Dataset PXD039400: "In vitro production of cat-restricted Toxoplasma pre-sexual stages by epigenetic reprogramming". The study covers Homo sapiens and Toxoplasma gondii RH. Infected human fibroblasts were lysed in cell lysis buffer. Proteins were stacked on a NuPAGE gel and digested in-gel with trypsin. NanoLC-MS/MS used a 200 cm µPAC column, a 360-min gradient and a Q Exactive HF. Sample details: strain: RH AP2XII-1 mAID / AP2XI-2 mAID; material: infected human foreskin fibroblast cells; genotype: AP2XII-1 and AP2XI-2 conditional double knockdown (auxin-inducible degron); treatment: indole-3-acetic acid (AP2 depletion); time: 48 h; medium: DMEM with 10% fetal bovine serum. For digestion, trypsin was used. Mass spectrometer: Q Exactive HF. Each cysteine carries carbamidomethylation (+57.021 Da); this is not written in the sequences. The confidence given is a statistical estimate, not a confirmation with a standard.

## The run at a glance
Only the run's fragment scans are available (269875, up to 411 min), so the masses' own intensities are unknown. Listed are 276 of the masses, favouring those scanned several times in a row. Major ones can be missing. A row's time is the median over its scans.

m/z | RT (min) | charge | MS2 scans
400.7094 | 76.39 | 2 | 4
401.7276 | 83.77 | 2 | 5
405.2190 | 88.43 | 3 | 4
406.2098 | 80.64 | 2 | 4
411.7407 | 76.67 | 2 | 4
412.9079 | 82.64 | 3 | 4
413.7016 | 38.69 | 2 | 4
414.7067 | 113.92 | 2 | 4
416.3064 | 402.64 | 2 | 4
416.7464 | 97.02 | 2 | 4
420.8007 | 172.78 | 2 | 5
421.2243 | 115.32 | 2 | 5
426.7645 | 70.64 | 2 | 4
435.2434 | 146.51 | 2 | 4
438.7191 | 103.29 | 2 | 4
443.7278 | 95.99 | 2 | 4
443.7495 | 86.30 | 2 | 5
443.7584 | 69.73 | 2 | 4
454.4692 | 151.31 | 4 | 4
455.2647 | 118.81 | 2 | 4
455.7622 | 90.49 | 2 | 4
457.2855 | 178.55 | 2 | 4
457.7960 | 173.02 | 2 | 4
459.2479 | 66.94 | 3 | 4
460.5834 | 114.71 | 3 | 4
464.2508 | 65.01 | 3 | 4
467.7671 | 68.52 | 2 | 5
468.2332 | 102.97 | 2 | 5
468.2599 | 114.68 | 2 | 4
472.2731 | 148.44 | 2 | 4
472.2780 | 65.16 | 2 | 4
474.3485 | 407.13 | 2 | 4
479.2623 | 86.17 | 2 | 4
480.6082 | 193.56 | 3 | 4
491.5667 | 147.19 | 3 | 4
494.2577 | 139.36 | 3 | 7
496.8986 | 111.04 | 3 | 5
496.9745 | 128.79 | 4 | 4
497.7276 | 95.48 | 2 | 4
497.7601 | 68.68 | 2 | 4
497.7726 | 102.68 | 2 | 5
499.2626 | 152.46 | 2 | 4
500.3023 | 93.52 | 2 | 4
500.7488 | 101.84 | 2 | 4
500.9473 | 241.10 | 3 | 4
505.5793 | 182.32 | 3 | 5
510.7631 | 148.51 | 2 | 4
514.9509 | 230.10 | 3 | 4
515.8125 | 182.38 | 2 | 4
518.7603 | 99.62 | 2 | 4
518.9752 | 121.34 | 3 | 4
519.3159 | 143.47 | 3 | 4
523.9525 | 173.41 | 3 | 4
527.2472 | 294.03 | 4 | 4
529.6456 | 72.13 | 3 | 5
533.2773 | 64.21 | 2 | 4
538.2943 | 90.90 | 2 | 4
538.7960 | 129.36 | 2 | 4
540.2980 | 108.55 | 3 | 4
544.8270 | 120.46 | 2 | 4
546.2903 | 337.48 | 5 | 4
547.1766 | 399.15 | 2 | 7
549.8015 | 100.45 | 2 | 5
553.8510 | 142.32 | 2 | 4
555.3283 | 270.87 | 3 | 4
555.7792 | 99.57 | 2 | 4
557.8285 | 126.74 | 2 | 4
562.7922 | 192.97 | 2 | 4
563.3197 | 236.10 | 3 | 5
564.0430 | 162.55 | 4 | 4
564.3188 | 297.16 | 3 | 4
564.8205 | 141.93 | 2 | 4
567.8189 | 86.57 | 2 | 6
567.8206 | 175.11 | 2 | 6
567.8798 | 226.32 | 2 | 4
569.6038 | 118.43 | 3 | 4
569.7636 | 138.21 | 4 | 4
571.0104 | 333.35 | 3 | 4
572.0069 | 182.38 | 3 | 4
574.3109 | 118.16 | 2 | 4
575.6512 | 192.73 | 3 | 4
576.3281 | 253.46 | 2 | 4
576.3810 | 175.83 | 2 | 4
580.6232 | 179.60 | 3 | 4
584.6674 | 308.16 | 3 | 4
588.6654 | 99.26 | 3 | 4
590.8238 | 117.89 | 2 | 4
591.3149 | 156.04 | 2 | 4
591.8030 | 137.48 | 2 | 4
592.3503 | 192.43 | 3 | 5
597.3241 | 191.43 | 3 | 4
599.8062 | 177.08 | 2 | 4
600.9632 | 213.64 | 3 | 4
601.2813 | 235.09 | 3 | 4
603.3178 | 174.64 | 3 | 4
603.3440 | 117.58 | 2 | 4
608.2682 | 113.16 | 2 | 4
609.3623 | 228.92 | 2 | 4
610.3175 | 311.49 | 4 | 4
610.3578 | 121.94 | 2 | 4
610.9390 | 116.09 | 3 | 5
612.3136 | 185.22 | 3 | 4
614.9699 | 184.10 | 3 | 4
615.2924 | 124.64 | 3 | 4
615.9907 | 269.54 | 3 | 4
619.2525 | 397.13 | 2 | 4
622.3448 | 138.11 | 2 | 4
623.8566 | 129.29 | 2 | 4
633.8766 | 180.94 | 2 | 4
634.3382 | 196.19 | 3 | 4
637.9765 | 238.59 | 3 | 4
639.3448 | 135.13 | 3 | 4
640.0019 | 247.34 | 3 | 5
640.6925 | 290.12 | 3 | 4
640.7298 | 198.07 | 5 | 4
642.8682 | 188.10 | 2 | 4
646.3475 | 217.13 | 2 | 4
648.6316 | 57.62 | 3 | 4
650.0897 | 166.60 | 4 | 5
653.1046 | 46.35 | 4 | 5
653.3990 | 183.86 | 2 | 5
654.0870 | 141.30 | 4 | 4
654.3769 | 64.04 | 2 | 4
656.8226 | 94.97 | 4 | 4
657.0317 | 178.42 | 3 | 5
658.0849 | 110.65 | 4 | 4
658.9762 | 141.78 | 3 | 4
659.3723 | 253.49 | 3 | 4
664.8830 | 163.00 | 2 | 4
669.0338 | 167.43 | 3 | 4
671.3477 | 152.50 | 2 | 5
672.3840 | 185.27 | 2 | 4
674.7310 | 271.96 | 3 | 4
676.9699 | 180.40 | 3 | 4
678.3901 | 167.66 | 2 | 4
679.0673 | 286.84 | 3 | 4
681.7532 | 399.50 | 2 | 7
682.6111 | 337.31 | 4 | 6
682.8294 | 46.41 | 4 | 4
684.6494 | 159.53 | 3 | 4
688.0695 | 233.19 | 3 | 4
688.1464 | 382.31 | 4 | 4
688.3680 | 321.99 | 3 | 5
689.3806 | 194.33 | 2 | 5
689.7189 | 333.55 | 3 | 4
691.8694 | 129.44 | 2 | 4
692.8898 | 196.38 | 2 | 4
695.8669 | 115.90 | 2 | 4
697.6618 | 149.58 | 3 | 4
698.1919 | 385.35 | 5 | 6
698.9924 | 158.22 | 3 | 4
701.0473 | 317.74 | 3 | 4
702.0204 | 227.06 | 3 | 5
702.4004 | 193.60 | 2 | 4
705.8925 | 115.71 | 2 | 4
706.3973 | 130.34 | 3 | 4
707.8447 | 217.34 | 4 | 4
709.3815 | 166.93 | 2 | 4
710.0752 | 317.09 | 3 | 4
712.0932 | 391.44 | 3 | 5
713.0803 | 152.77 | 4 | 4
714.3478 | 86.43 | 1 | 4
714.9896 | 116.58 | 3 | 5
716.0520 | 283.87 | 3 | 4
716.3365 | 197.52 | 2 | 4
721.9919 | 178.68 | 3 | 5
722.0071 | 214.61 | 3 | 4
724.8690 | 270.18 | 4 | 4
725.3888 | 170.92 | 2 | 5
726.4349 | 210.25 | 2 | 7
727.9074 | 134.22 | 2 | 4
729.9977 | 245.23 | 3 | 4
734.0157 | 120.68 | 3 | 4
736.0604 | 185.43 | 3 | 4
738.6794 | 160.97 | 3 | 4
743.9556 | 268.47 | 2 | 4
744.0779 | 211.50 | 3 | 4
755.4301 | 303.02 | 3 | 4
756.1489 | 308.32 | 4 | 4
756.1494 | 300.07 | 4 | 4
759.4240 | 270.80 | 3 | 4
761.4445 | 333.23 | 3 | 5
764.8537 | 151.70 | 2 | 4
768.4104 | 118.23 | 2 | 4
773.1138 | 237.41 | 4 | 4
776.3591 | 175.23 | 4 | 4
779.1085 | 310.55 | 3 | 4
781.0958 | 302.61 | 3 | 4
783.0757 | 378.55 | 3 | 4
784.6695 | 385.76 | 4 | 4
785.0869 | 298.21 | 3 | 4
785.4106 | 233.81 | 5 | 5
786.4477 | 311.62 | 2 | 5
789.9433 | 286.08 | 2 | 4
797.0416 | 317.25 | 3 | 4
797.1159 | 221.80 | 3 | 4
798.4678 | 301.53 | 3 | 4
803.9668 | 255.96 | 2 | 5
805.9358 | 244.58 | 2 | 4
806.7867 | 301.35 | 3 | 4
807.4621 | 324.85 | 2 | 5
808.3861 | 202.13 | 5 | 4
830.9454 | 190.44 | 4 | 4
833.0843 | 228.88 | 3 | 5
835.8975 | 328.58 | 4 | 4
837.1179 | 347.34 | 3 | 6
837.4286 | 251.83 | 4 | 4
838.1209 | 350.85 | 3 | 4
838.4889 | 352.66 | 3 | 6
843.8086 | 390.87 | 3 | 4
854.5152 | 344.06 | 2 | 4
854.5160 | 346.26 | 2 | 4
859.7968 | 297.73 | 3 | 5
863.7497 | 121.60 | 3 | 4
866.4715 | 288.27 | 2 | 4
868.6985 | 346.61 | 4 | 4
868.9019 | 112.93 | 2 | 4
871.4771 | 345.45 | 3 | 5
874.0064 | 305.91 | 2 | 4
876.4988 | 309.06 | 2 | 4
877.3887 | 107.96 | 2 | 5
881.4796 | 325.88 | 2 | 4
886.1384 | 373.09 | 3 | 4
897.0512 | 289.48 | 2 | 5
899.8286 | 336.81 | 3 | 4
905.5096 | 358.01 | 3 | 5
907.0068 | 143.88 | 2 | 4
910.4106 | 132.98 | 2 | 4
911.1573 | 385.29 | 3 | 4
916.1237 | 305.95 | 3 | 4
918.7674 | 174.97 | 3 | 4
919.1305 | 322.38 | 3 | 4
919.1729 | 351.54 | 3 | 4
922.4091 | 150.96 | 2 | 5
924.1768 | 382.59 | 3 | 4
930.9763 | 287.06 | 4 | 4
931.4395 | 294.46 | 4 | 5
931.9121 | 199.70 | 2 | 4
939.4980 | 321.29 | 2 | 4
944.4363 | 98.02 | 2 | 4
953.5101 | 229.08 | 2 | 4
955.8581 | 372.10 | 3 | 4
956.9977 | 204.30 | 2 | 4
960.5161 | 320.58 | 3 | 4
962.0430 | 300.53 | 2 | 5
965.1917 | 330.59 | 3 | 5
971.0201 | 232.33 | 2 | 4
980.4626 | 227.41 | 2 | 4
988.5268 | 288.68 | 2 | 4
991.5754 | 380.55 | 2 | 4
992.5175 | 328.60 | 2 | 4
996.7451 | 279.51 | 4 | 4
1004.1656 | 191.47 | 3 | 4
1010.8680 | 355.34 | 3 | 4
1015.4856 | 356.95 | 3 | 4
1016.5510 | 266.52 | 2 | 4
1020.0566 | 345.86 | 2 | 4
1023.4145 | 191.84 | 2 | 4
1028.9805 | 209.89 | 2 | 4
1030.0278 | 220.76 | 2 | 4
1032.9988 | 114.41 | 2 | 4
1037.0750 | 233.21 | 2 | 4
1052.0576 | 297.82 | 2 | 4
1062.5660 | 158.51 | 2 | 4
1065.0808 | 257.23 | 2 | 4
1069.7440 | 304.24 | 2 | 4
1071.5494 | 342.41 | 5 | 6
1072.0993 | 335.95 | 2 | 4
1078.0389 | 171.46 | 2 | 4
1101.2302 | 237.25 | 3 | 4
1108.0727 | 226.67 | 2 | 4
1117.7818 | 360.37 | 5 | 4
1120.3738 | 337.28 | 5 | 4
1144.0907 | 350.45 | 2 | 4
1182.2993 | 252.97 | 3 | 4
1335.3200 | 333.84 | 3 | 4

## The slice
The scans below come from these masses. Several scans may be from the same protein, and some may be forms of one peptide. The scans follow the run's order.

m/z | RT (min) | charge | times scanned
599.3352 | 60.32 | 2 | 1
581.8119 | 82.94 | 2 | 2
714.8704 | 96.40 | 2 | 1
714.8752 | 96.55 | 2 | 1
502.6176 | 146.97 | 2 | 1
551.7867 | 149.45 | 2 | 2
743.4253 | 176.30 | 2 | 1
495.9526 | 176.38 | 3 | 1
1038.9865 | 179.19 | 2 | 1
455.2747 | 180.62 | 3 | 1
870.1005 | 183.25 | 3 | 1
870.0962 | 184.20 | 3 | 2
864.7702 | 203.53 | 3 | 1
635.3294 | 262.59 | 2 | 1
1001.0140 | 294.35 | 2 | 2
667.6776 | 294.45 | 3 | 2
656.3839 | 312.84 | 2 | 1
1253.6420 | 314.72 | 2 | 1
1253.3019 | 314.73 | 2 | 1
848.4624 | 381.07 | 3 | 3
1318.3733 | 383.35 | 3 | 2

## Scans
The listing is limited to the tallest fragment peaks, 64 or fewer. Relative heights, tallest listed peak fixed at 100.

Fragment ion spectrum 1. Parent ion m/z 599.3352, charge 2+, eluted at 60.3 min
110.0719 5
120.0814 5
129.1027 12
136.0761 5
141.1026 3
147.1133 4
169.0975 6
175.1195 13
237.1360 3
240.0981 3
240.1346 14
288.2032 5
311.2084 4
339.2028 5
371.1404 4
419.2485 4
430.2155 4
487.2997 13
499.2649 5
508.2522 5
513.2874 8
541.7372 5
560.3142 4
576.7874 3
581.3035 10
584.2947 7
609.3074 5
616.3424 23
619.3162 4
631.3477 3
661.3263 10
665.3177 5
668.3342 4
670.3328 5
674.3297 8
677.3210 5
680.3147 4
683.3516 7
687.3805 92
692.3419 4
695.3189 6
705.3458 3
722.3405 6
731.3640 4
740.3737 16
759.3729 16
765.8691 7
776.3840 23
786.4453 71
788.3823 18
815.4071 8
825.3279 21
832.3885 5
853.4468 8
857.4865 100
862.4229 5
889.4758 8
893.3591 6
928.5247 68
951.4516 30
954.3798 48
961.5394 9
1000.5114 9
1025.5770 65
Proposed peptides:
  TAPAAVAEAAVAR | firm, 99%
Protein: Putative GCN1 (TGRH88_075740, A0A7J6K2U3, Toxoplasma gondii)
Ions assigned:
* 175.1195 = y1
* 487.2997 = y5
* 616.3424 = y6
* 687.3805 = y7
* 786.4453 = y8
* 857.4865 = y9
* 928.5247 = y10
* 1025.5770 = y11
* 513.2874 = y11 2+
* 853.4468 = b10
* 141.1026 = AP-CO internal
* 169.0975 = AP internal
* 240.1346 = APA internal
* 339.2028 = PAAV internal

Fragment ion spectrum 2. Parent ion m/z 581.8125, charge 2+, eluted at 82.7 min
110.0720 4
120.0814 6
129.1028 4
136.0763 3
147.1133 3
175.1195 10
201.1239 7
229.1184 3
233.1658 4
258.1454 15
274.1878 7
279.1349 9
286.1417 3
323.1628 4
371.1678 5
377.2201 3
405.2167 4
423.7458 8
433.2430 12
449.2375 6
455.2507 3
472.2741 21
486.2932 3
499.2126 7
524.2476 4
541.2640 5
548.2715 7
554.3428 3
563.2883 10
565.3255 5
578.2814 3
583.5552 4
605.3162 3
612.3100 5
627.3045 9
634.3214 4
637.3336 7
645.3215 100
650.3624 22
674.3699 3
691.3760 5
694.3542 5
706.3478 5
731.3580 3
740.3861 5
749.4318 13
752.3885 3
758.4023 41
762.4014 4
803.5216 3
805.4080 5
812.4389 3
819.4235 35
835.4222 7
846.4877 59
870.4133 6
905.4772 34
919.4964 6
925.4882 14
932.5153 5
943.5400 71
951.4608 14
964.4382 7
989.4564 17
Proposed peptides:
  SGLFLPDSAQK | firm, 99%
Protein: 20 kDa chaperonin, chloroplastic (BN1205_049390, B9QNW8, Toxoplasma gondii)
Ions assigned:
* 147.1133 = y1
* 433.2430 = y4
* 548.2715 = y5
* 645.3215 = y6
* 323.1628 = y6 2+
* 758.4023 = y7
* 905.4772 = y8
* 258.1454 = b3
* 405.2167 = b4
* 129.1028 = y1-H2O
* 627.3045 = y6-H2O
* 740.3861 = y7-H2O
* 377.2201 = a4
* 499.2126 = PDSAQ internal
* 120.0814 = F immonium
Looks chimeric with: DIIGLAETGSGK, charge 2, m/z 580.81; its peaks: b2 229.1184, y5 449.2375, y6 578.2814, y8 762.4014, y9 819.4235

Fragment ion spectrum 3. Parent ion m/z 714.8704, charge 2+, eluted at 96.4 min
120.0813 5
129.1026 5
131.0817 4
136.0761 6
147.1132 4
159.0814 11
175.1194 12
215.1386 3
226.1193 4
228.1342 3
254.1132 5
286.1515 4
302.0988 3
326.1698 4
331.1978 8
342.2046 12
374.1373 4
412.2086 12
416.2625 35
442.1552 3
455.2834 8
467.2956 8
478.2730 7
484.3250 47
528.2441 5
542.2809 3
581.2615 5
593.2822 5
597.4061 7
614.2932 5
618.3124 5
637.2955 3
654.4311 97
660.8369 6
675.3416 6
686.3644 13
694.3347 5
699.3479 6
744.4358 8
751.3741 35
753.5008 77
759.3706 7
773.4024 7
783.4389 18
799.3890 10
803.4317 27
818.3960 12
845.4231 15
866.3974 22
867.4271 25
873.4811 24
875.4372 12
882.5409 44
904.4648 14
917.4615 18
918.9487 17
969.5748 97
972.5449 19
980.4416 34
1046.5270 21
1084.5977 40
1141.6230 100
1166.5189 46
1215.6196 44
Proposed peptides:
  SAEGDSEVGLPVIR | firm, 99%
Protein: Putative GCN1 (TGRH88_075740, A0A7J6K2U3, Toxoplasma gondii)
Ions assigned:
* 175.1194 = y1
* 484.3250 = y4
* 597.4061 = y5
* 654.4311 = y6
* 753.5008 = y7
* 882.5409 = y8
* 969.5748 = y9
* 1084.5977 = y10
* 1141.6230 = y11
* 467.2956 = y4-NH3
* 442.1552 = b5-H2O
* 131.0817 = a2
* 302.0988 = EGD internal

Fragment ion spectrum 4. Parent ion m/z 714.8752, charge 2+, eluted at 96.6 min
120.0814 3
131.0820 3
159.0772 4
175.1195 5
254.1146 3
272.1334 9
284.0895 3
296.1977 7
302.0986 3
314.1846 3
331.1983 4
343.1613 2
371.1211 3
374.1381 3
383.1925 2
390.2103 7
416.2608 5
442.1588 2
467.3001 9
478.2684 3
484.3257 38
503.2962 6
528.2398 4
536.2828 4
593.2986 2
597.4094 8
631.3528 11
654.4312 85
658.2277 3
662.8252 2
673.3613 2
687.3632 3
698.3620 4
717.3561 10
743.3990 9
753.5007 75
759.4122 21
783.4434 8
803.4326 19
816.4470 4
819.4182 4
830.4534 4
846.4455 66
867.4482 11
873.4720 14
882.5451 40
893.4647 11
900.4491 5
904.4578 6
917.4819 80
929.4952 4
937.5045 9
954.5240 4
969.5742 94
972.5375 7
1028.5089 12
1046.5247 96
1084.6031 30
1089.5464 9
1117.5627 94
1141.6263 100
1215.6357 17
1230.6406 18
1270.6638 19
The same precursor as scan 3 and at about the same time. Recurring here: scan 3's y4, y5, y6, y7, y8, y9, y10 and y11.
Proposed peptides:
  SAEGDSEVGLPVIR | firm, 99%
Protein: Putative GCN1 (TGRH88_075740, A0A7J6K2U3, Toxoplasma gondii)
Ions assigned:
* 175.1195 = y1
* 484.3257 = y4
* 597.4094 = y5
* 654.4312 = y6
* 753.5007 = y7
* 882.5451 = y8
* 969.5742 = y9
* 1084.6031 = y10
* 1141.6263 = y11
* 1270.6638 = y12
* 159.0772 = b2
* 467.3001 = y4-NH3
* 442.1588 = b5-H2O
* 658.2277 = b7-H2O
* 131.0820 = a2
* 284.0895 = EGD-H2O internal
* 302.0986 = EGD internal

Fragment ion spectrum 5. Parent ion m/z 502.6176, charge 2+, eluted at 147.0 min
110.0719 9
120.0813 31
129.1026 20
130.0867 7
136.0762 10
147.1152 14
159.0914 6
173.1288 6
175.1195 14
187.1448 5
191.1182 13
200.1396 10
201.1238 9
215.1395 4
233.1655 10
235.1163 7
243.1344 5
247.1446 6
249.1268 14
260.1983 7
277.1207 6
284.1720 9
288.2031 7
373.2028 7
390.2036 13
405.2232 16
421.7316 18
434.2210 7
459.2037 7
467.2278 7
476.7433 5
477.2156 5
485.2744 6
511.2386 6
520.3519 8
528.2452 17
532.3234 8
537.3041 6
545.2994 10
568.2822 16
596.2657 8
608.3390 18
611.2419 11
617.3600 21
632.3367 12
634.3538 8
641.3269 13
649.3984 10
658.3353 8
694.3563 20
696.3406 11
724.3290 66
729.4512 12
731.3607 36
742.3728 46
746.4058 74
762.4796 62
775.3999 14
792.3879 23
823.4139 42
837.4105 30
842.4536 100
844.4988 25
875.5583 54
Proposed peptides: unidentified

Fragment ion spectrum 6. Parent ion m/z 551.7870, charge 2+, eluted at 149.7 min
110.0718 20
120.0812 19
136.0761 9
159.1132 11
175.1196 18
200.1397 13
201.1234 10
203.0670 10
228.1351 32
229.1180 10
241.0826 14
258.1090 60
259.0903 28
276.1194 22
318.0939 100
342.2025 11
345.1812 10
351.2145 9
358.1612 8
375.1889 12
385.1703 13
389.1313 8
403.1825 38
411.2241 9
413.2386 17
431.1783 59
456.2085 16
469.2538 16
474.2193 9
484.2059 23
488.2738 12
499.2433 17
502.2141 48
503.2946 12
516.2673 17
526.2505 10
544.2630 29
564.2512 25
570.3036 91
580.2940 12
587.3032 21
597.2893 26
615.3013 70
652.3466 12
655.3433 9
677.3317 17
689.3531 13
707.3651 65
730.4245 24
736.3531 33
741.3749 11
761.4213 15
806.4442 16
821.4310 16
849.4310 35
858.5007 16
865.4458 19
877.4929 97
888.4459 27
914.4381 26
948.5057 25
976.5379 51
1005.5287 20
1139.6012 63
Proposed peptides:
  SDDLIAIVQE | firm, 99%
Protein: 20 kDa chaperonin, chloroplastic (BN1205_049390, B9QNW8, Toxoplasma gondii)
Ions assigned:
* 276.1194 = y2
* 375.1889 = y3
* 488.2738 = y4
* 203.0670 = b2
* 318.0939 = b3
* 431.1783 = b4
* 544.2630 = b5
* 615.3013 = b6
* 258.1090 = y2-H2O
* 259.0903 = y2-NH3
* 358.1612 = y3-NH3
* 526.2505 = b5-H2O
* 597.2893 = b6-H2O
* 403.1825 = a4
* 516.2673 = a5
* 587.3032 = a6
* 342.2025 = DLI internal
* 413.2386 = DLIA internal

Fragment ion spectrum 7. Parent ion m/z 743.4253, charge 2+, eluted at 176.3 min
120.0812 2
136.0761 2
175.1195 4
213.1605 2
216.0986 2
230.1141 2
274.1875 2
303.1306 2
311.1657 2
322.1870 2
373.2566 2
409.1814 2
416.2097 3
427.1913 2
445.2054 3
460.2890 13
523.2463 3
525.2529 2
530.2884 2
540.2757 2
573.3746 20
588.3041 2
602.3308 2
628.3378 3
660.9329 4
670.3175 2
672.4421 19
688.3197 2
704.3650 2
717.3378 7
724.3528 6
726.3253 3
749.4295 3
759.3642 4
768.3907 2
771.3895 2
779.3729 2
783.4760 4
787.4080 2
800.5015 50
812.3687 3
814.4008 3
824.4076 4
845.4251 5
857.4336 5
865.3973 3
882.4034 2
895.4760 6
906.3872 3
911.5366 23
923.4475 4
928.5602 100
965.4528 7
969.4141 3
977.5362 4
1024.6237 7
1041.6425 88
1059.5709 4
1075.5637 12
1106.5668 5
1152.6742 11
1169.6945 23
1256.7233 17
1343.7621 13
Proposed peptides:
  AASSQLQQVLSVVR | firm, 99%
Protein: Putative GCN1 (TGRH88_075740, A0A7J6K2U3, Toxoplasma gondii)
Ions assigned:
* 175.1195 = y1
* 274.1875 = y2
* 373.2566 = y3
* 460.2890 = y4
* 573.3746 = y5
* 672.4421 = y6
* 800.5015 = y7
* 928.5602 = y8
* 1041.6425 = y9
* 1169.6945 = y10
* 1343.7621 = y12
* 230.1141 = b3
* 445.2054 = b5
* 814.4008 = b8
* 783.4760 = y7-NH3
* 911.5366 = y8-NH3
* 1024.6237 = y9-NH3
* 1152.6742 = y10-NH3
* 427.1913 = b5-H2O
* 540.2757 = b6-H2O
* 213.1605 = VL internal
* 216.0986 = SQ internal
* 303.1306 = SSQ internal

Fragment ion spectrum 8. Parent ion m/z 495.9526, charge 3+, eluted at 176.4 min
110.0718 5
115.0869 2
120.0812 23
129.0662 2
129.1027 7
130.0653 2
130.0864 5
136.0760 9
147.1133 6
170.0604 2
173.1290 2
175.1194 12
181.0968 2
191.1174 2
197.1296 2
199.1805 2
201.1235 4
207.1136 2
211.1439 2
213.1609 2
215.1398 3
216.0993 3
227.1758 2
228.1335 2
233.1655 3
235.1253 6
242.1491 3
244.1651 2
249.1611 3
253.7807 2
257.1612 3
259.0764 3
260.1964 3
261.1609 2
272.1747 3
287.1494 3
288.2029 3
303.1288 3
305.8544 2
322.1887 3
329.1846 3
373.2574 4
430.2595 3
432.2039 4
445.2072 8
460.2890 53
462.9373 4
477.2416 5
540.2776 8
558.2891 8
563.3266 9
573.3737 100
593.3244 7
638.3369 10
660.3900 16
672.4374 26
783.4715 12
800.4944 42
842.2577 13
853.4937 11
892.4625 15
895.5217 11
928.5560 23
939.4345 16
The same neutral mass as scan 7, in a different charge state and at about the same time. Shared peaks include scan 7's b5, y1, y3, y4, y5, y6, y7 and y8.
Proposed peptides:
  AASSQLQQVLSVVR | firm, 99%
Protein: Putative GCN1 (TGRH88_075740, A0A7J6K2U3, Toxoplasma gondii)
Ions assigned:
* 175.1194 = y1
* 373.2574 = y3
* 460.2890 = y4
* 573.3737 = y5
* 672.4374 = y6
* 800.4944 = y7
* 928.5560 = y8
* 445.2072 = b5
* 558.2891 = b6
* 257.1612 = y2-NH3
* 783.4715 = y7-NH3
* 540.2776 = b6-H2O
* 115.0869 = a2
* 173.1290 = LS-CO internal
* 201.1235 = LS internal
* 213.1609 = VL internal
* 216.0993 = SQ internal
* 228.1335 = QV internal
* 242.1491 = QL internal
* 303.1288 = SSQ internal
* 329.1846 = SQL internal

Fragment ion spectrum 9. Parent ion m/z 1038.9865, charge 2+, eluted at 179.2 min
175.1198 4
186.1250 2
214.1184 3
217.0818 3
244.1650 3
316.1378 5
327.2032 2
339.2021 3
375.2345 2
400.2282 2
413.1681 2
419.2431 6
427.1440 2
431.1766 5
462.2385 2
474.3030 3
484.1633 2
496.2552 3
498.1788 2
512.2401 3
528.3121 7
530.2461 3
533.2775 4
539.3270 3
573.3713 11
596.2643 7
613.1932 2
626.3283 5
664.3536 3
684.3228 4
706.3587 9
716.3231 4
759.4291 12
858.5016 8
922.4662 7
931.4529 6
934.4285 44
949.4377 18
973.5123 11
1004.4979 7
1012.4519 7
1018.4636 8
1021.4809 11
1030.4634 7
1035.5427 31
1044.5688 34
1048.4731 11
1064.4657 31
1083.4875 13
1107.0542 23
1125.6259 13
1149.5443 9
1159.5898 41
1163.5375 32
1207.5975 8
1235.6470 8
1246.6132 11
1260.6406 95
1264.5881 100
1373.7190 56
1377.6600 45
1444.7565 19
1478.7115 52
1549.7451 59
Proposed peptides:
  EAEDADALTDADVADVVSLR with an M+2 precursor | good, 90%
Protein: ATPase, AAA family protein (BN1205_046770, V4ZGI0, Toxoplasma gondii)
Ions assigned:
* 175.1198 = y1
* 375.2345 = y3
* 474.3030 = y4
* 573.3713 = y5
* 759.4291 = y7
* 858.5016 = y8
* 1044.5688 = y10
* 1159.5898 = y11
* 1260.6406 = y12
* 1373.7190 = y13
* 1444.7565 = y14
* 427.1440 = b4-H2O
* 498.1788 = b5-H2O

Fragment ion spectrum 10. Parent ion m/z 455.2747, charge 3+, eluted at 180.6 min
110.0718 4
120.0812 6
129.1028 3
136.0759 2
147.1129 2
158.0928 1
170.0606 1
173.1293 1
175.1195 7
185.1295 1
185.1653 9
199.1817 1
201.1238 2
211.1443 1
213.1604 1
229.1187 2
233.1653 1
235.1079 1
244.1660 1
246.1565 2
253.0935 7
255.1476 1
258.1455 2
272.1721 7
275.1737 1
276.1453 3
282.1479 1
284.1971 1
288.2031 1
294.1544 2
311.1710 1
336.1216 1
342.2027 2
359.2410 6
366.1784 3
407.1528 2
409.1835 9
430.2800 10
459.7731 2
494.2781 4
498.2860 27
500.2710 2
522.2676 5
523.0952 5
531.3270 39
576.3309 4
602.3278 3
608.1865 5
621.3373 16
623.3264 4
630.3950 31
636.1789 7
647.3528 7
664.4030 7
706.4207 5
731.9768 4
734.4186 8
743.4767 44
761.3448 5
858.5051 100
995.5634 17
Proposed peptides:
  LVGVHDLVTALAR | firm, 99%
Protein: ATPase, AAA family protein (BN1205_046770, V4ZGI0, Toxoplasma gondii)
Ions assigned:
* 175.1195 = y1
* 246.1565 = y2
* 359.2410 = y3
* 430.2800 = y4
* 531.3270 = y5
* 630.3950 = y6
* 743.4767 = y7
* 858.5051 = y8
* 995.5634 = y9
* 498.2860 = y9 2+
* 576.3309 = y11 2+
* 213.1604 = b2
* 621.3373 = b6
* 311.1710 = b6 2+
* 734.4186 = b7
* 158.0928 = y1-NH3
* 185.1653 = a2
* 706.4207 = a7
* 173.1293 = VT-CO internal
* 185.1295 = AL internal
* 201.1238 = VT internal
* 229.1187 = DL internal
* 253.0935 = HD internal
* 294.1544 = GVH internal
* 366.1784 = HDL internal
* 409.1835 = GVHD internal
* 110.0718 = H immonium

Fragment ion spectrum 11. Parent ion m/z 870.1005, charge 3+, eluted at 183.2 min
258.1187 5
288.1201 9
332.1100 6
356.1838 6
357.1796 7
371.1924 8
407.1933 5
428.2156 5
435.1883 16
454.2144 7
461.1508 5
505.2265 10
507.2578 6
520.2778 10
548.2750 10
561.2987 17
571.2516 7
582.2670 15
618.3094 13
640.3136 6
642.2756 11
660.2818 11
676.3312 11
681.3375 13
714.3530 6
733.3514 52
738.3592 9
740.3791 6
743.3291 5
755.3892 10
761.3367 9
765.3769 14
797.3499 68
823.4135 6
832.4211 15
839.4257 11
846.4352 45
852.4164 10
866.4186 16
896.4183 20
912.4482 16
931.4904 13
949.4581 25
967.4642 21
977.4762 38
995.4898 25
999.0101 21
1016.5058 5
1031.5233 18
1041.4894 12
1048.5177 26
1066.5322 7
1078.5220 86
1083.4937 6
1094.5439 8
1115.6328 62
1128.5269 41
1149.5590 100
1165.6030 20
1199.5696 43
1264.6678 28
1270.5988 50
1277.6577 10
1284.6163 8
Proposed peptides:
  TGEFIPPCVQVGQTVVVPEYGGM[Oxidation]K | good, 90%
Protein: 20 kDa chaperonin, chloroplastic (BN1205_049390, B9QNW8, Toxoplasma gondii)
Ions assigned:
* 571.2516 = y5
* 797.3499 = y7
* 896.4183 = y8
* 995.4898 = y9
* 1094.5439 = y10
* 740.3791 = y14 2+
* 288.1201 = b3
* 435.1883 = b4
* 548.2750 = b5
* 507.2578 = y5-CH4SO
* 733.3514 = y7-CH4SO
* 832.4211 = y8-CH4SO
* 931.4904 = y9-CH4SO
* 977.4762 = y9-H2O
* 407.1933 = a4
* 520.2778 = a5
Looks chimeric with: IAADVAASEFFLQDDK, charge 2, m/z 870.43; its peaks: b4 371.1924, y4 505.2265, y5 618.3094, y6 765.3769, y7 912.4482, y8 1041.4894, y9 1128.5269, y11 1270.5988

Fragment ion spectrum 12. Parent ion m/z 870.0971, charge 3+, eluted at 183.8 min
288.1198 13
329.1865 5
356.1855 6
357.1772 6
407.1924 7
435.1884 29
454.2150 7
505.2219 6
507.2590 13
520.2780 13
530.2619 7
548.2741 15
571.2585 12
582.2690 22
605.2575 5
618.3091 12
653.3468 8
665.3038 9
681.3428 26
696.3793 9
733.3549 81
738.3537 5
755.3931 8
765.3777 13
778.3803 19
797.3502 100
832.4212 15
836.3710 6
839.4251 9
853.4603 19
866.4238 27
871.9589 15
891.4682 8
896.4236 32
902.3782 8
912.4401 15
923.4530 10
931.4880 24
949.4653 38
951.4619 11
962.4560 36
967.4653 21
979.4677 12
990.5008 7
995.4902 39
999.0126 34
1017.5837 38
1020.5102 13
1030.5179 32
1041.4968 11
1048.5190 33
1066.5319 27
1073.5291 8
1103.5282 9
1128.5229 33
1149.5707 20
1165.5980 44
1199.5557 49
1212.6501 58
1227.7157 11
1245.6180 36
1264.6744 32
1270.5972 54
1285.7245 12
Same precursor as scan 11. The peaks in common include scan 11's b3, b4, b5, y5, y7, y8 and y9.
Proposed peptides:
  TGEFIPPCVQVGQTVVVPEYGGM[Oxidation]K | good, 90%
Protein: 20 kDa chaperonin, chloroplastic (BN1205_049390, B9QNW8, Toxoplasma gondii)
Ions assigned:
* 571.2585 = y5
* 797.3502 = y7
* 896.4236 = y8
* 995.4902 = y9
* 288.1198 = b3
* 435.1884 = b4
* 548.2741 = b5
* 507.2590 = y5-CH4SO
* 733.3549 = y7-CH4SO
* 832.4212 = y8-CH4SO
* 931.4880 = y9-CH4SO
* 1245.6180 = y23-NH3 2+
* 530.2619 = b5-H2O
* 407.1924 = a4
* 520.2780 = a5
* 454.2150 = PPCV internal
* 582.2690 = PPCVQ internal
* 681.3428 = PPCVQV internal
Looks chimeric with: IAADVAASEFFLQDDK, charge 2, m/z 870.43; its peaks: y5 618.3091, y6 765.3777, y8 1041.4968, y9 1128.5229, y10 1199.5557, y11 1270.5972

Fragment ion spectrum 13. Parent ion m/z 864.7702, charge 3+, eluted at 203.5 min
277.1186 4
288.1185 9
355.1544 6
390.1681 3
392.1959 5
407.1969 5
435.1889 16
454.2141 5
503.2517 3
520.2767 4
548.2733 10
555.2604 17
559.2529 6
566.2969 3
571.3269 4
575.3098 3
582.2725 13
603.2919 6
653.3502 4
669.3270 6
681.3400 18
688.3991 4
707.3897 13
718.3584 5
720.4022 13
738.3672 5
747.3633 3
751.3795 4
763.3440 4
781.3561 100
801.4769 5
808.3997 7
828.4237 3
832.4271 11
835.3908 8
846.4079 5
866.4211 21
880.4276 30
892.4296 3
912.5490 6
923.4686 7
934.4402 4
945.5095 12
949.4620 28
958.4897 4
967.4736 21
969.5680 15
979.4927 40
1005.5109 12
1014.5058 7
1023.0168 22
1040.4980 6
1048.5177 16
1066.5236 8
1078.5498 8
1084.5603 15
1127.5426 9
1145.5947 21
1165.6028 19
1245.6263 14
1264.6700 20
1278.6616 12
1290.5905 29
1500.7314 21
Compared with scan 12, this peptide measures about 15.98 Da lighter. The peaks in common include scan 12's b3, b4 and b5. Shifted by that mass: that scan's y7 to 781.3561, y8 to 880.4276, y9 to 979.4927.
Proposed peptides:
  TGEFIPPCVQVGQTVVVPEYGGMK | good, 90%
Protein: 20 kDa chaperonin, chloroplastic (BN1205_049390, B9QNW8, Toxoplasma gondii)
Ions assigned:
* 392.1959 = y4
* 555.2604 = y5
* 781.3561 = y7
* 880.4276 = y8
* 979.4927 = y9
* 1078.5498 = y10
* 1023.0168 = y19 2+
* 288.1185 = b3
* 435.1889 = b4
* 548.2733 = b5
* 763.3440 = y7-H2O
* 1014.5058 = y19-NH3 2+
* 520.2767 = a5
* 390.1681 = PEY internal
* 454.2141 = PPCV internal
* 582.2725 = PPCVQ internal
* 681.3400 = PPCVQV internal

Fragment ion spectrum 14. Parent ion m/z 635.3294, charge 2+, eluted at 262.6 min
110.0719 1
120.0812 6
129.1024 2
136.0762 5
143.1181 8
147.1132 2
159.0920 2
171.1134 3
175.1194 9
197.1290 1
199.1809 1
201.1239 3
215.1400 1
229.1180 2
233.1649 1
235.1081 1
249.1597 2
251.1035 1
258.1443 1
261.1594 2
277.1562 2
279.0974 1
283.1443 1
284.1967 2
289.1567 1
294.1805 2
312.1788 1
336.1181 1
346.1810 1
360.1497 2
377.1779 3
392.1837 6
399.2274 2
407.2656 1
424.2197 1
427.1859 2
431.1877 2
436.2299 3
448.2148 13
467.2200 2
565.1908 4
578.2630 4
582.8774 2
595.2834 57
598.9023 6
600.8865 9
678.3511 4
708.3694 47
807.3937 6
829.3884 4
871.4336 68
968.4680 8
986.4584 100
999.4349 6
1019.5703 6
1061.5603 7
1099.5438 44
Proposed peptides:
  GILDYLFASDR | firm, 99%
Protein: ATPase, AAA family protein (BN1205_046770, V4ZGI0, Toxoplasma gondii)
Ions assigned:
* 175.1194 = y1
* 377.1779 = y3
* 448.2148 = y4
* 595.2834 = y5
* 708.3694 = y6
* 871.4336 = y7
* 986.4584 = y8
* 1099.5438 = y9
* 171.1134 = b2
* 284.1967 = b3
* 399.2274 = b4
* 360.1497 = y3-NH3
* 431.1877 = y4-NH3
* 578.2630 = y5-NH3
* 143.1181 = a2
* 201.1239 = LD-CO internal
* 229.1180 = LD internal
* 233.1649 = LF-CO internal
* 249.1597 = YL-CO internal
* 251.1035 = DY-CO internal
* 261.1594 = LF internal
* 277.1562 = YL internal
* 279.0974 = DY internal
* 392.1837 = LDY internal
* 120.0812 = F immonium
* 136.0762 = Y immonium

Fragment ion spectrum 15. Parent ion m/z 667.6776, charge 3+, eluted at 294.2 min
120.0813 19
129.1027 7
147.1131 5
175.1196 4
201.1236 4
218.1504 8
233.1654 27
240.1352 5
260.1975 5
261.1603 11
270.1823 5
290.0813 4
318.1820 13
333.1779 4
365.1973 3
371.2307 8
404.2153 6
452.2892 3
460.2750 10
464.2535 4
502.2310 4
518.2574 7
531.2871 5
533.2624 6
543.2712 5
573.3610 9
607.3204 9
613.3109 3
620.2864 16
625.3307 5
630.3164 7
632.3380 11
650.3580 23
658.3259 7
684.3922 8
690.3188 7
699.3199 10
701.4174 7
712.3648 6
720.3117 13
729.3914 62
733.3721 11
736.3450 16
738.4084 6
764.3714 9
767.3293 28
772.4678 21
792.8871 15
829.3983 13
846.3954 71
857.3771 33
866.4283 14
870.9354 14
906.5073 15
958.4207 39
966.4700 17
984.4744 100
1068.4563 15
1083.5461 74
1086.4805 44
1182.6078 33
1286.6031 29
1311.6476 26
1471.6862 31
Proposed peptides:
  FLGVLCEVVHNLSEADAK | firm, 99%
Protein: Putative GCN1 (TGRH88_075740, A0A7J6K2U3, Toxoplasma gondii)
Ions assigned:
* 147.1131 = y1
* 218.1504 = y2
* 333.1779 = y3
* 404.2153 = y4
* 533.2624 = y5
* 620.2864 = y6
* 733.3721 = y7
* 984.4744 = y9
* 1083.5461 = y10
* 1182.6078 = y11
* 1311.6476 = y12
* 1471.6862 = y13
* 736.3450 = y13 2+
* 792.8871 = y14 2+
* 870.9354 = y16 2+
* 261.1603 = b2
* 318.1820 = b3
* 129.1027 = y1-H2O
* 201.1236 = y2-NH3
* 966.4700 = y9-H2O
* 233.1654 = a2
* 270.1823 = LGV internal
* 290.0813 = CE internal
* 502.2310 = VLCE internal
* 120.0813 = F immonium

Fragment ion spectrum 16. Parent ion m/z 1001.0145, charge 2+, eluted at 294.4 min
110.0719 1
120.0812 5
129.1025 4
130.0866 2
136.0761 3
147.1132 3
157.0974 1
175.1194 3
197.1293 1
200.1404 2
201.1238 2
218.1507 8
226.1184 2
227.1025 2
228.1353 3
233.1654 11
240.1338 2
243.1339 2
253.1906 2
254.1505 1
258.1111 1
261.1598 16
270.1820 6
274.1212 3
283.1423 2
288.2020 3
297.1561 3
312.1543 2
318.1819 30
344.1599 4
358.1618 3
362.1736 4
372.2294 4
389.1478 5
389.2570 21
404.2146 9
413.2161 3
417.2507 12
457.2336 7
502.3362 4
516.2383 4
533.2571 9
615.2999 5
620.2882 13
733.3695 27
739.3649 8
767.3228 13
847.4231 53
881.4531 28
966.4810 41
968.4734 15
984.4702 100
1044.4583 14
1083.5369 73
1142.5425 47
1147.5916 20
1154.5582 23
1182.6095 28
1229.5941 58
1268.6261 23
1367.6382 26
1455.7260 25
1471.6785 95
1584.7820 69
Same neutral mass as scan 15, in a different charge state and at about the same time. Shared peaks include scan 15's y4, y5, y6, y7, y9, y10, y11 and y13.
Proposed peptides:
  FLGVLCEVVHNLSEADAK | firm, 99%
Protein: Putative GCN1 (TGRH88_075740, A0A7J6K2U3, Toxoplasma gondii)
Ions assigned:
* 147.1132 = y1
* 218.1507 = y2
* 404.2146 = y4
* 533.2571 = y5
* 620.2882 = y6
* 733.3695 = y7
* 847.4231 = y8
* 984.4702 = y9
* 1083.5369 = y10
* 1182.6095 = y11
* 1471.6785 = y13
* 1584.7820 = y14
* 261.1598 = b2
* 318.1819 = b3
* 417.2507 = b4
* 1268.6261 = b11
* 129.1025 = y1-H2O
* 130.0866 = y1-NH3
* 200.1404 = y2-H2O
* 201.1238 = y2-NH3
* 516.2383 = y5-NH3
* 966.4810 = y9-H2O
* 233.1654 = a2
* 389.2570 = a4
* 157.0974 = GV internal
* 228.1353 = NL internal
* 258.1111 = ADA internal
* 270.1820 = LGV internal
* 274.1212 = LC internal
* 389.1478 = CEV internal
* 110.0719 = H immonium
* 120.0812 = F immonium

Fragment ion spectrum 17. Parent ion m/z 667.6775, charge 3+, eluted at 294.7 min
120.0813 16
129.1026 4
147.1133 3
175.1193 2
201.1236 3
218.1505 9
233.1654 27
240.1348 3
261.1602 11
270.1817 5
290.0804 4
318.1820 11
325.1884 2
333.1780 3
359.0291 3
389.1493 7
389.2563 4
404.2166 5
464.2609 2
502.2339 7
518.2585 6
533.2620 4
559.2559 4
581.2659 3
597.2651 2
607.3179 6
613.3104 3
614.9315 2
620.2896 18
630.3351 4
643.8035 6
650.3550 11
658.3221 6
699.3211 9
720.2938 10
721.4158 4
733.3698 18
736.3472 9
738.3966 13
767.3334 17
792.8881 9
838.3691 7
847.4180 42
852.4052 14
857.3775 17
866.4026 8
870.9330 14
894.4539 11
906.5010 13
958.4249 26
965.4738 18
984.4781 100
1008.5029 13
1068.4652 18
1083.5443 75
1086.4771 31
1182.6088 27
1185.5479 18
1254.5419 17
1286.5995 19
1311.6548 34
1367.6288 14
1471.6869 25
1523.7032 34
The same precursor as scan 15. Shared peaks include that scan's y9, y10, y11, y12, y13, y13 2+, y14 2+ and y16 2+.
Proposed peptides:
  FLGVLCEVVHNLSEADAK | firm, 99%
Protein: Putative GCN1 (TGRH88_075740, A0A7J6K2U3, Toxoplasma gondii)
Ions assigned:
* 147.1133 = y1
* 218.1505 = y2
* 333.1780 = y3
* 404.2166 = y4
* 533.2620 = y5
* 620.2896 = y6
* 733.3698 = y7
* 847.4180 = y8
* 984.4781 = y9
* 1083.5443 = y10
* 1182.6088 = y11
* 1311.6548 = y12
* 1471.6869 = y13
* 736.3472 = y13 2+
* 792.8881 = y14 2+
* 870.9330 = y16 2+
* 261.1602 = b2
* 318.1820 = b3
* 129.1026 = y1-H2O
* 201.1236 = y2-NH3
* 233.1654 = a2
* 270.1817 = LGV internal
* 290.0804 = CE internal
* 389.1493 = CEV internal
* 464.2609 = VHNL internal
* 502.2339 = VLCE internal
* 120.0813 = F immonium
Looks chimeric with: EKQPAALVSLVLQTVQTHSDDEVR, charge 4, m/z 666.61; its peaks: y1 175.1193, y4 518.2585, y7 857.3775, y8 958.4249, y9 1086.4771, y10 1185.5479, y11 1286.5995

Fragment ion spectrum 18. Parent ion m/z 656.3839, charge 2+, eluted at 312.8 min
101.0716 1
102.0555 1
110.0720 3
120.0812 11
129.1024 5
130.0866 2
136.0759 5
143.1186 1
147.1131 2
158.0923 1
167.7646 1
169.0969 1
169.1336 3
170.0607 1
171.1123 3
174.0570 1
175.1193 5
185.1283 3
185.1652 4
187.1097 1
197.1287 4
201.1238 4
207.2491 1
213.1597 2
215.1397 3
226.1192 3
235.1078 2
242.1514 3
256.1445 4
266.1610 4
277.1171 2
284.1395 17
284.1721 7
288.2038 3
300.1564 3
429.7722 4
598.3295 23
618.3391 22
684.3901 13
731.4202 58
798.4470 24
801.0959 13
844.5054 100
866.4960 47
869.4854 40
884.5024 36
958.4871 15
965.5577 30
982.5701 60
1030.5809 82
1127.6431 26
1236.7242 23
Proposed peptides:
  LAPWILSGWLR | firm, 99%
Protein: ATPase, AAA family protein (BN1205_046770, V4ZGI0, Toxoplasma gondii)
Ions assigned:
* 175.1193 = y1
* 288.2038 = y2
* 618.3391 = y5
* 731.4202 = y6
* 844.5054 = y7
* 1030.5809 = y8
* 1127.6431 = y9
* 185.1283 = b2
* 158.0923 = y1-NH3
* 169.0969 = AP internal
* 201.1238 = LS internal
* 256.1445 = PW-CO internal
* 284.1395 = PW internal

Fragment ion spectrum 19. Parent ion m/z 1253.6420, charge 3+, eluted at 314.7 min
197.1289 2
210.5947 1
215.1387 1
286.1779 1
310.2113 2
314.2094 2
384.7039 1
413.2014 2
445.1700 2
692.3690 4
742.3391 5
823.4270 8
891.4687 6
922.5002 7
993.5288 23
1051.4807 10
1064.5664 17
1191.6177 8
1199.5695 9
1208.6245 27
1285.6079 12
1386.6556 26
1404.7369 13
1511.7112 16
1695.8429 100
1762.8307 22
Proposed peptides:
  TALVTEAHVAAGSPVTDSGNALPVLTSFCQAAQQAFK with an M+1 precursor | good, 85%
  another sequence or form | speculative, 15%
Protein: Putative GCN1 (TGRH88_075740, A0A7J6K2U3, Toxoplasma gondii)
Ions assigned:
* 692.3690 = y6
* 891.4687 = y8
* 1051.4807 = y9
* 1285.6079 = y11
* 1386.6556 = y12
* 1695.8429 = y15
* 286.1779 = b3
* 823.4270 = b8
* 922.5002 = b9
* 993.5288 = b10
* 1064.5664 = b11
* 1208.6245 = b13
* 1404.7369 = b15
* 197.1289 = PV internal
* 215.1387 = LT internal
* 310.2113 = LPV internal
* 413.2014 = PVTD internal

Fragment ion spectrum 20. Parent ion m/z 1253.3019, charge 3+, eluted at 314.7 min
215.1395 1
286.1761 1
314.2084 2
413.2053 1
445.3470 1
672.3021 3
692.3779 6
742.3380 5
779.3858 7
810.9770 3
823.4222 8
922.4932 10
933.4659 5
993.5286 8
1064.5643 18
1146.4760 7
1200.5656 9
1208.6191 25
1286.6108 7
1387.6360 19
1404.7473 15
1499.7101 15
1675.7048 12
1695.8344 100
Proposed peptides:
  TALVTEAHVAAGSPVTDSGNALPVLTSFCQAAQQAFK | good, 90%
Protein: Putative GCN1 (TGRH88_075740, A0A7J6K2U3, Toxoplasma gondii)
Ions assigned:
* 692.3779 = y6
* 1499.7101 = y13
* 1695.8344 = y15
* 286.1761 = b3
* 823.4222 = b8
* 922.4932 = b9
* 993.5286 = b10
* 1064.5643 = b11
* 1208.6191 = b13
* 1404.7473 = b15
* 215.1395 = LT internal

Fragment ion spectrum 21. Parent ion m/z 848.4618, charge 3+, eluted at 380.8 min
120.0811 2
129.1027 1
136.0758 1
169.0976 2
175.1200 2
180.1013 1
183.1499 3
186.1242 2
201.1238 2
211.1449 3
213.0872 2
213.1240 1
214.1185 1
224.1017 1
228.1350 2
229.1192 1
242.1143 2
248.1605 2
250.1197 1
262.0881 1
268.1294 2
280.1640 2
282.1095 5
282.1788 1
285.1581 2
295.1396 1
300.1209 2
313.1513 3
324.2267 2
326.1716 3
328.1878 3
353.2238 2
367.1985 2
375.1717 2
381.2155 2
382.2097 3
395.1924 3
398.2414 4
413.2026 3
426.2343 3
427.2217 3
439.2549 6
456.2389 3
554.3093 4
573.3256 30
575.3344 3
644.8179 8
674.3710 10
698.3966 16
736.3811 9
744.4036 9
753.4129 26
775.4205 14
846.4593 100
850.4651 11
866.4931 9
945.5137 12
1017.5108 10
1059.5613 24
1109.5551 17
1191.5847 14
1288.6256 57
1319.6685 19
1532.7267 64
Proposed peptides:
  DPSIINLLTSAVLM[Oxidation]NVATTPDITK | firm, 99%
Protein: Putative GCN1 (TGRH88_075740, A0A7J6K2U3, Toxoplasma gondii)
Ions assigned:
* 248.1605 = y2
* 573.3256 = y5
* 674.3710 = y6
* 775.4205 = y7
* 846.4593 = y8
* 945.5137 = y9
* 1059.5613 = y10
* 1319.6685 = y12
* 213.0872 = b2
* 300.1209 = b3
* 413.2026 = b4
* 753.4129 = b7
* 866.4931 = b8
* 129.1027 = y1-H2O
* 282.1095 = b3-H2O
* 395.1924 = b4-H2O
* 736.3811 = b7-NH3
* 186.1242 = NV-CO internal
* 201.1238 = SI internal
* 214.1185 = NV internal
* 228.1350 = IN internal
* 229.1192 = DI internal
* 326.1716 = PDI internal
* 375.1717 = LM[Oxidation]N internal
* 427.2217 = TPDI internal
Looks chimeric with: SGPALPLLDLLESDAHDLPFPGSSFDSVLSHR, charge 4, m/z 848.18; its peaks: y1 175.1200, b3 242.1143, b4 313.1513, b5 426.2343, y6 698.3966, y12 1288.6256

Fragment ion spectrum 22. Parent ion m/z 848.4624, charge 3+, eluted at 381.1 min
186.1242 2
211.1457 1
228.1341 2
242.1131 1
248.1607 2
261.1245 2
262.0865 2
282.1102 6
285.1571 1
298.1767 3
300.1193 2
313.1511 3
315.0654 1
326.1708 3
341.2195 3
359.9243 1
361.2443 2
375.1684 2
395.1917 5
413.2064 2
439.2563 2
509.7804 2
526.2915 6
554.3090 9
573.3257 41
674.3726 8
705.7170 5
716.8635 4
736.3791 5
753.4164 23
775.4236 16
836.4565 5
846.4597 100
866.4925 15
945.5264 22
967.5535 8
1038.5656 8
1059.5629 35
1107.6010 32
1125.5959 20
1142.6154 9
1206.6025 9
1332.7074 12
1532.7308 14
Same precursor as scan 21 and at about the same time. Shared peaks include that scan's b8, y2, y5, y6, y7, y8, y9 and y10.
Proposed peptides:
  DPSIINLLTSAVLM[Oxidation]NVATTPDITK | firm, 99%
Protein: Putative GCN1 (TGRH88_075740, A0A7J6K2U3, Toxoplasma gondii)
Ions assigned:
* 248.1607 = y2
* 361.2443 = y3
* 573.3257 = y5
* 674.3726 = y6
* 775.4236 = y7
* 846.4597 = y8
* 945.5264 = y9
* 1059.5629 = y10
* 1206.6025 = y11
* 300.1193 = b3
* 413.2064 = b4
* 526.2915 = b5
* 753.4164 = b7
* 866.4925 = b8
* 967.5535 = b9
* 282.1102 = b3-H2O
* 395.1917 = b4-H2O
* 736.3791 = b7-NH3
* 1107.6010 = b11-H2O
* 228.1341 = IN internal
* 261.1245 = LM[Oxidation] internal
* 262.0865 = M[Oxidation]N internal
* 285.1571 = NVA internal
* 298.1767 = PSI internal
* 326.1708 = PDI internal
* 341.2195 = IIN internal
* 375.1684 = LM[Oxidation]N internal

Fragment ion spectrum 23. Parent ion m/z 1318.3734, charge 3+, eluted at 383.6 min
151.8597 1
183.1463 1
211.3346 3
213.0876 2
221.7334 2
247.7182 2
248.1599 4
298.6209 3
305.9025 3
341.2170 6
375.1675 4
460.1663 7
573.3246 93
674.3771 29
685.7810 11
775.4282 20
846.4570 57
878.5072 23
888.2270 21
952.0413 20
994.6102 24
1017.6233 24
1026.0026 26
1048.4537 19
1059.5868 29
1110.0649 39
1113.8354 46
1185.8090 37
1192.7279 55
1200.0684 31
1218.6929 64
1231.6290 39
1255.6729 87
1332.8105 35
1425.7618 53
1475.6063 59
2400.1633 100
Relative to scan 22, the neutral mass is about 1409.73 Da heavier. The peaks in common include scan 22's y2, y5, y6, y7, y8 and y10.
Proposed peptides:
  SAEGDSEVGLPVIRDPSIINLLTSAVLM[Oxidation]NVATTPDITK | tentative, 60%
  another sequence or form | tentative, 40%
Protein: Putative GCN1 (TGRH88_075740, A0A7J6K2U3, Toxoplasma gondii), if the peptide is right
Ions assigned:
* 248.1599 = y2
* 573.3246 = y5
* 674.3771 = y6
* 775.4282 = y7
* 846.4570 = y8
* 1059.5868 = y10
* 460.1663 = b5
* 341.2170 = IIN internal
* 375.1675 = LM[Oxidation]N internal

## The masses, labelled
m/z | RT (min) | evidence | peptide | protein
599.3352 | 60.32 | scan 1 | TAPAAVAEAAVAR | Putative GCN1 (A0A7J6K2U3)
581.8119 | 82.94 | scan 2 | SGLFLPDSAQK | 20 kDa chaperonin, chloroplastic (B9QNW8)
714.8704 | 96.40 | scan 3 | SAEGDSEVGLPVIR | Putative GCN1 (A0A7J6K2U3)
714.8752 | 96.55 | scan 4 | SAEGDSEVGLPVIR | Putative GCN1 (A0A7J6K2U3)
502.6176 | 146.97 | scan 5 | unknown | -
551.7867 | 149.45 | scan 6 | SDDLIAIVQE | 20 kDa chaperonin, chloroplastic (B9QNW8)
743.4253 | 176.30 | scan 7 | AASSQLQQVLSVVR | Putative GCN1 (A0A7J6K2U3)
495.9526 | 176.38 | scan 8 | AASSQLQQVLSVVR | Putative GCN1 (A0A7J6K2U3)
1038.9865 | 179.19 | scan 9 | EAEDADALTDADVADVVSLR with an M+2 precursor | ATPase, AAA family protein (V4ZGI0)
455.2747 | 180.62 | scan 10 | LVGVHDLVTALAR | ATPase, AAA family protein (V4ZGI0)
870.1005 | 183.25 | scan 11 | TGEFIPPCVQVGQTVVVPEYGGM[Oxidation]K | 20 kDa chaperonin, chloroplastic (B9QNW8)
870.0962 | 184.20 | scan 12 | TGEFIPPCVQVGQTVVVPEYGGM[Oxidation]K | 20 kDa chaperonin, chloroplastic (B9QNW8)
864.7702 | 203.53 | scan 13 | TGEFIPPCVQVGQTVVVPEYGGMK | 20 kDa chaperonin, chloroplastic (B9QNW8)
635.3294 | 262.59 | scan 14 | GILDYLFASDR | ATPase, AAA family protein (V4ZGI0)
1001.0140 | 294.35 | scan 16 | FLGVLCEVVHNLSEADAK | Putative GCN1 (A0A7J6K2U3)
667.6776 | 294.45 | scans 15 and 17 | FLGVLCEVVHNLSEADAK | Putative GCN1 (A0A7J6K2U3)
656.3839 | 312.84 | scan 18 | LAPWILSGWLR | ATPase, AAA family protein (V4ZGI0)
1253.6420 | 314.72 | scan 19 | TALVTEAHVAAGSPVTDSGNALPVLTSFCQAAQQAFK with an M+1 precursor | Putative GCN1 (A0A7J6K2U3)
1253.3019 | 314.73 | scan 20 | TALVTEAHVAAGSPVTDSGNALPVLTSFCQAAQQAFK | Putative GCN1 (A0A7J6K2U3)
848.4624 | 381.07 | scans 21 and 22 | DPSIINLLTSAVLM[Oxidation]NVATTPDITK | Putative GCN1 (A0A7J6K2U3)
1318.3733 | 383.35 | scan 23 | SAEGDSEVGLPVIRDPSIINLLTSAVLM[Oxidation]NVATTPDITK (uncertain) | Putative GCN1 (A0A7J6K2U3), if the peptide is right

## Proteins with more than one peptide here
- Scans 1, 3, 4, 7, 8, 15, 16, 17, 19, 20, 21 and 22: 6 peptides of Putative GCN1 (TGRH88_075740, A0A7J6K2U3, Toxoplasma gondii). These scans cover residues 65-153 and 157-187 of its 3416 residues. Scan 23 may belong here too.
- Scans 2, 6, 11, 12 and 13: 3 peptides of 20 kDa chaperonin, chloroplastic (BN1205_049390, B9QNW8, Toxoplasma gondii). These scans cover residues 51-61, 82-105 and 118-127 of its 127 residues.
- Scans 9, 10, 14 and 18: 4 peptides of ATPase, AAA family protein (BN1205_046770, V4ZGI0, Toxoplasma gondii). These scans cover residues 256-268, 416-426, 608-627 and 971-981 of its 1037 residues.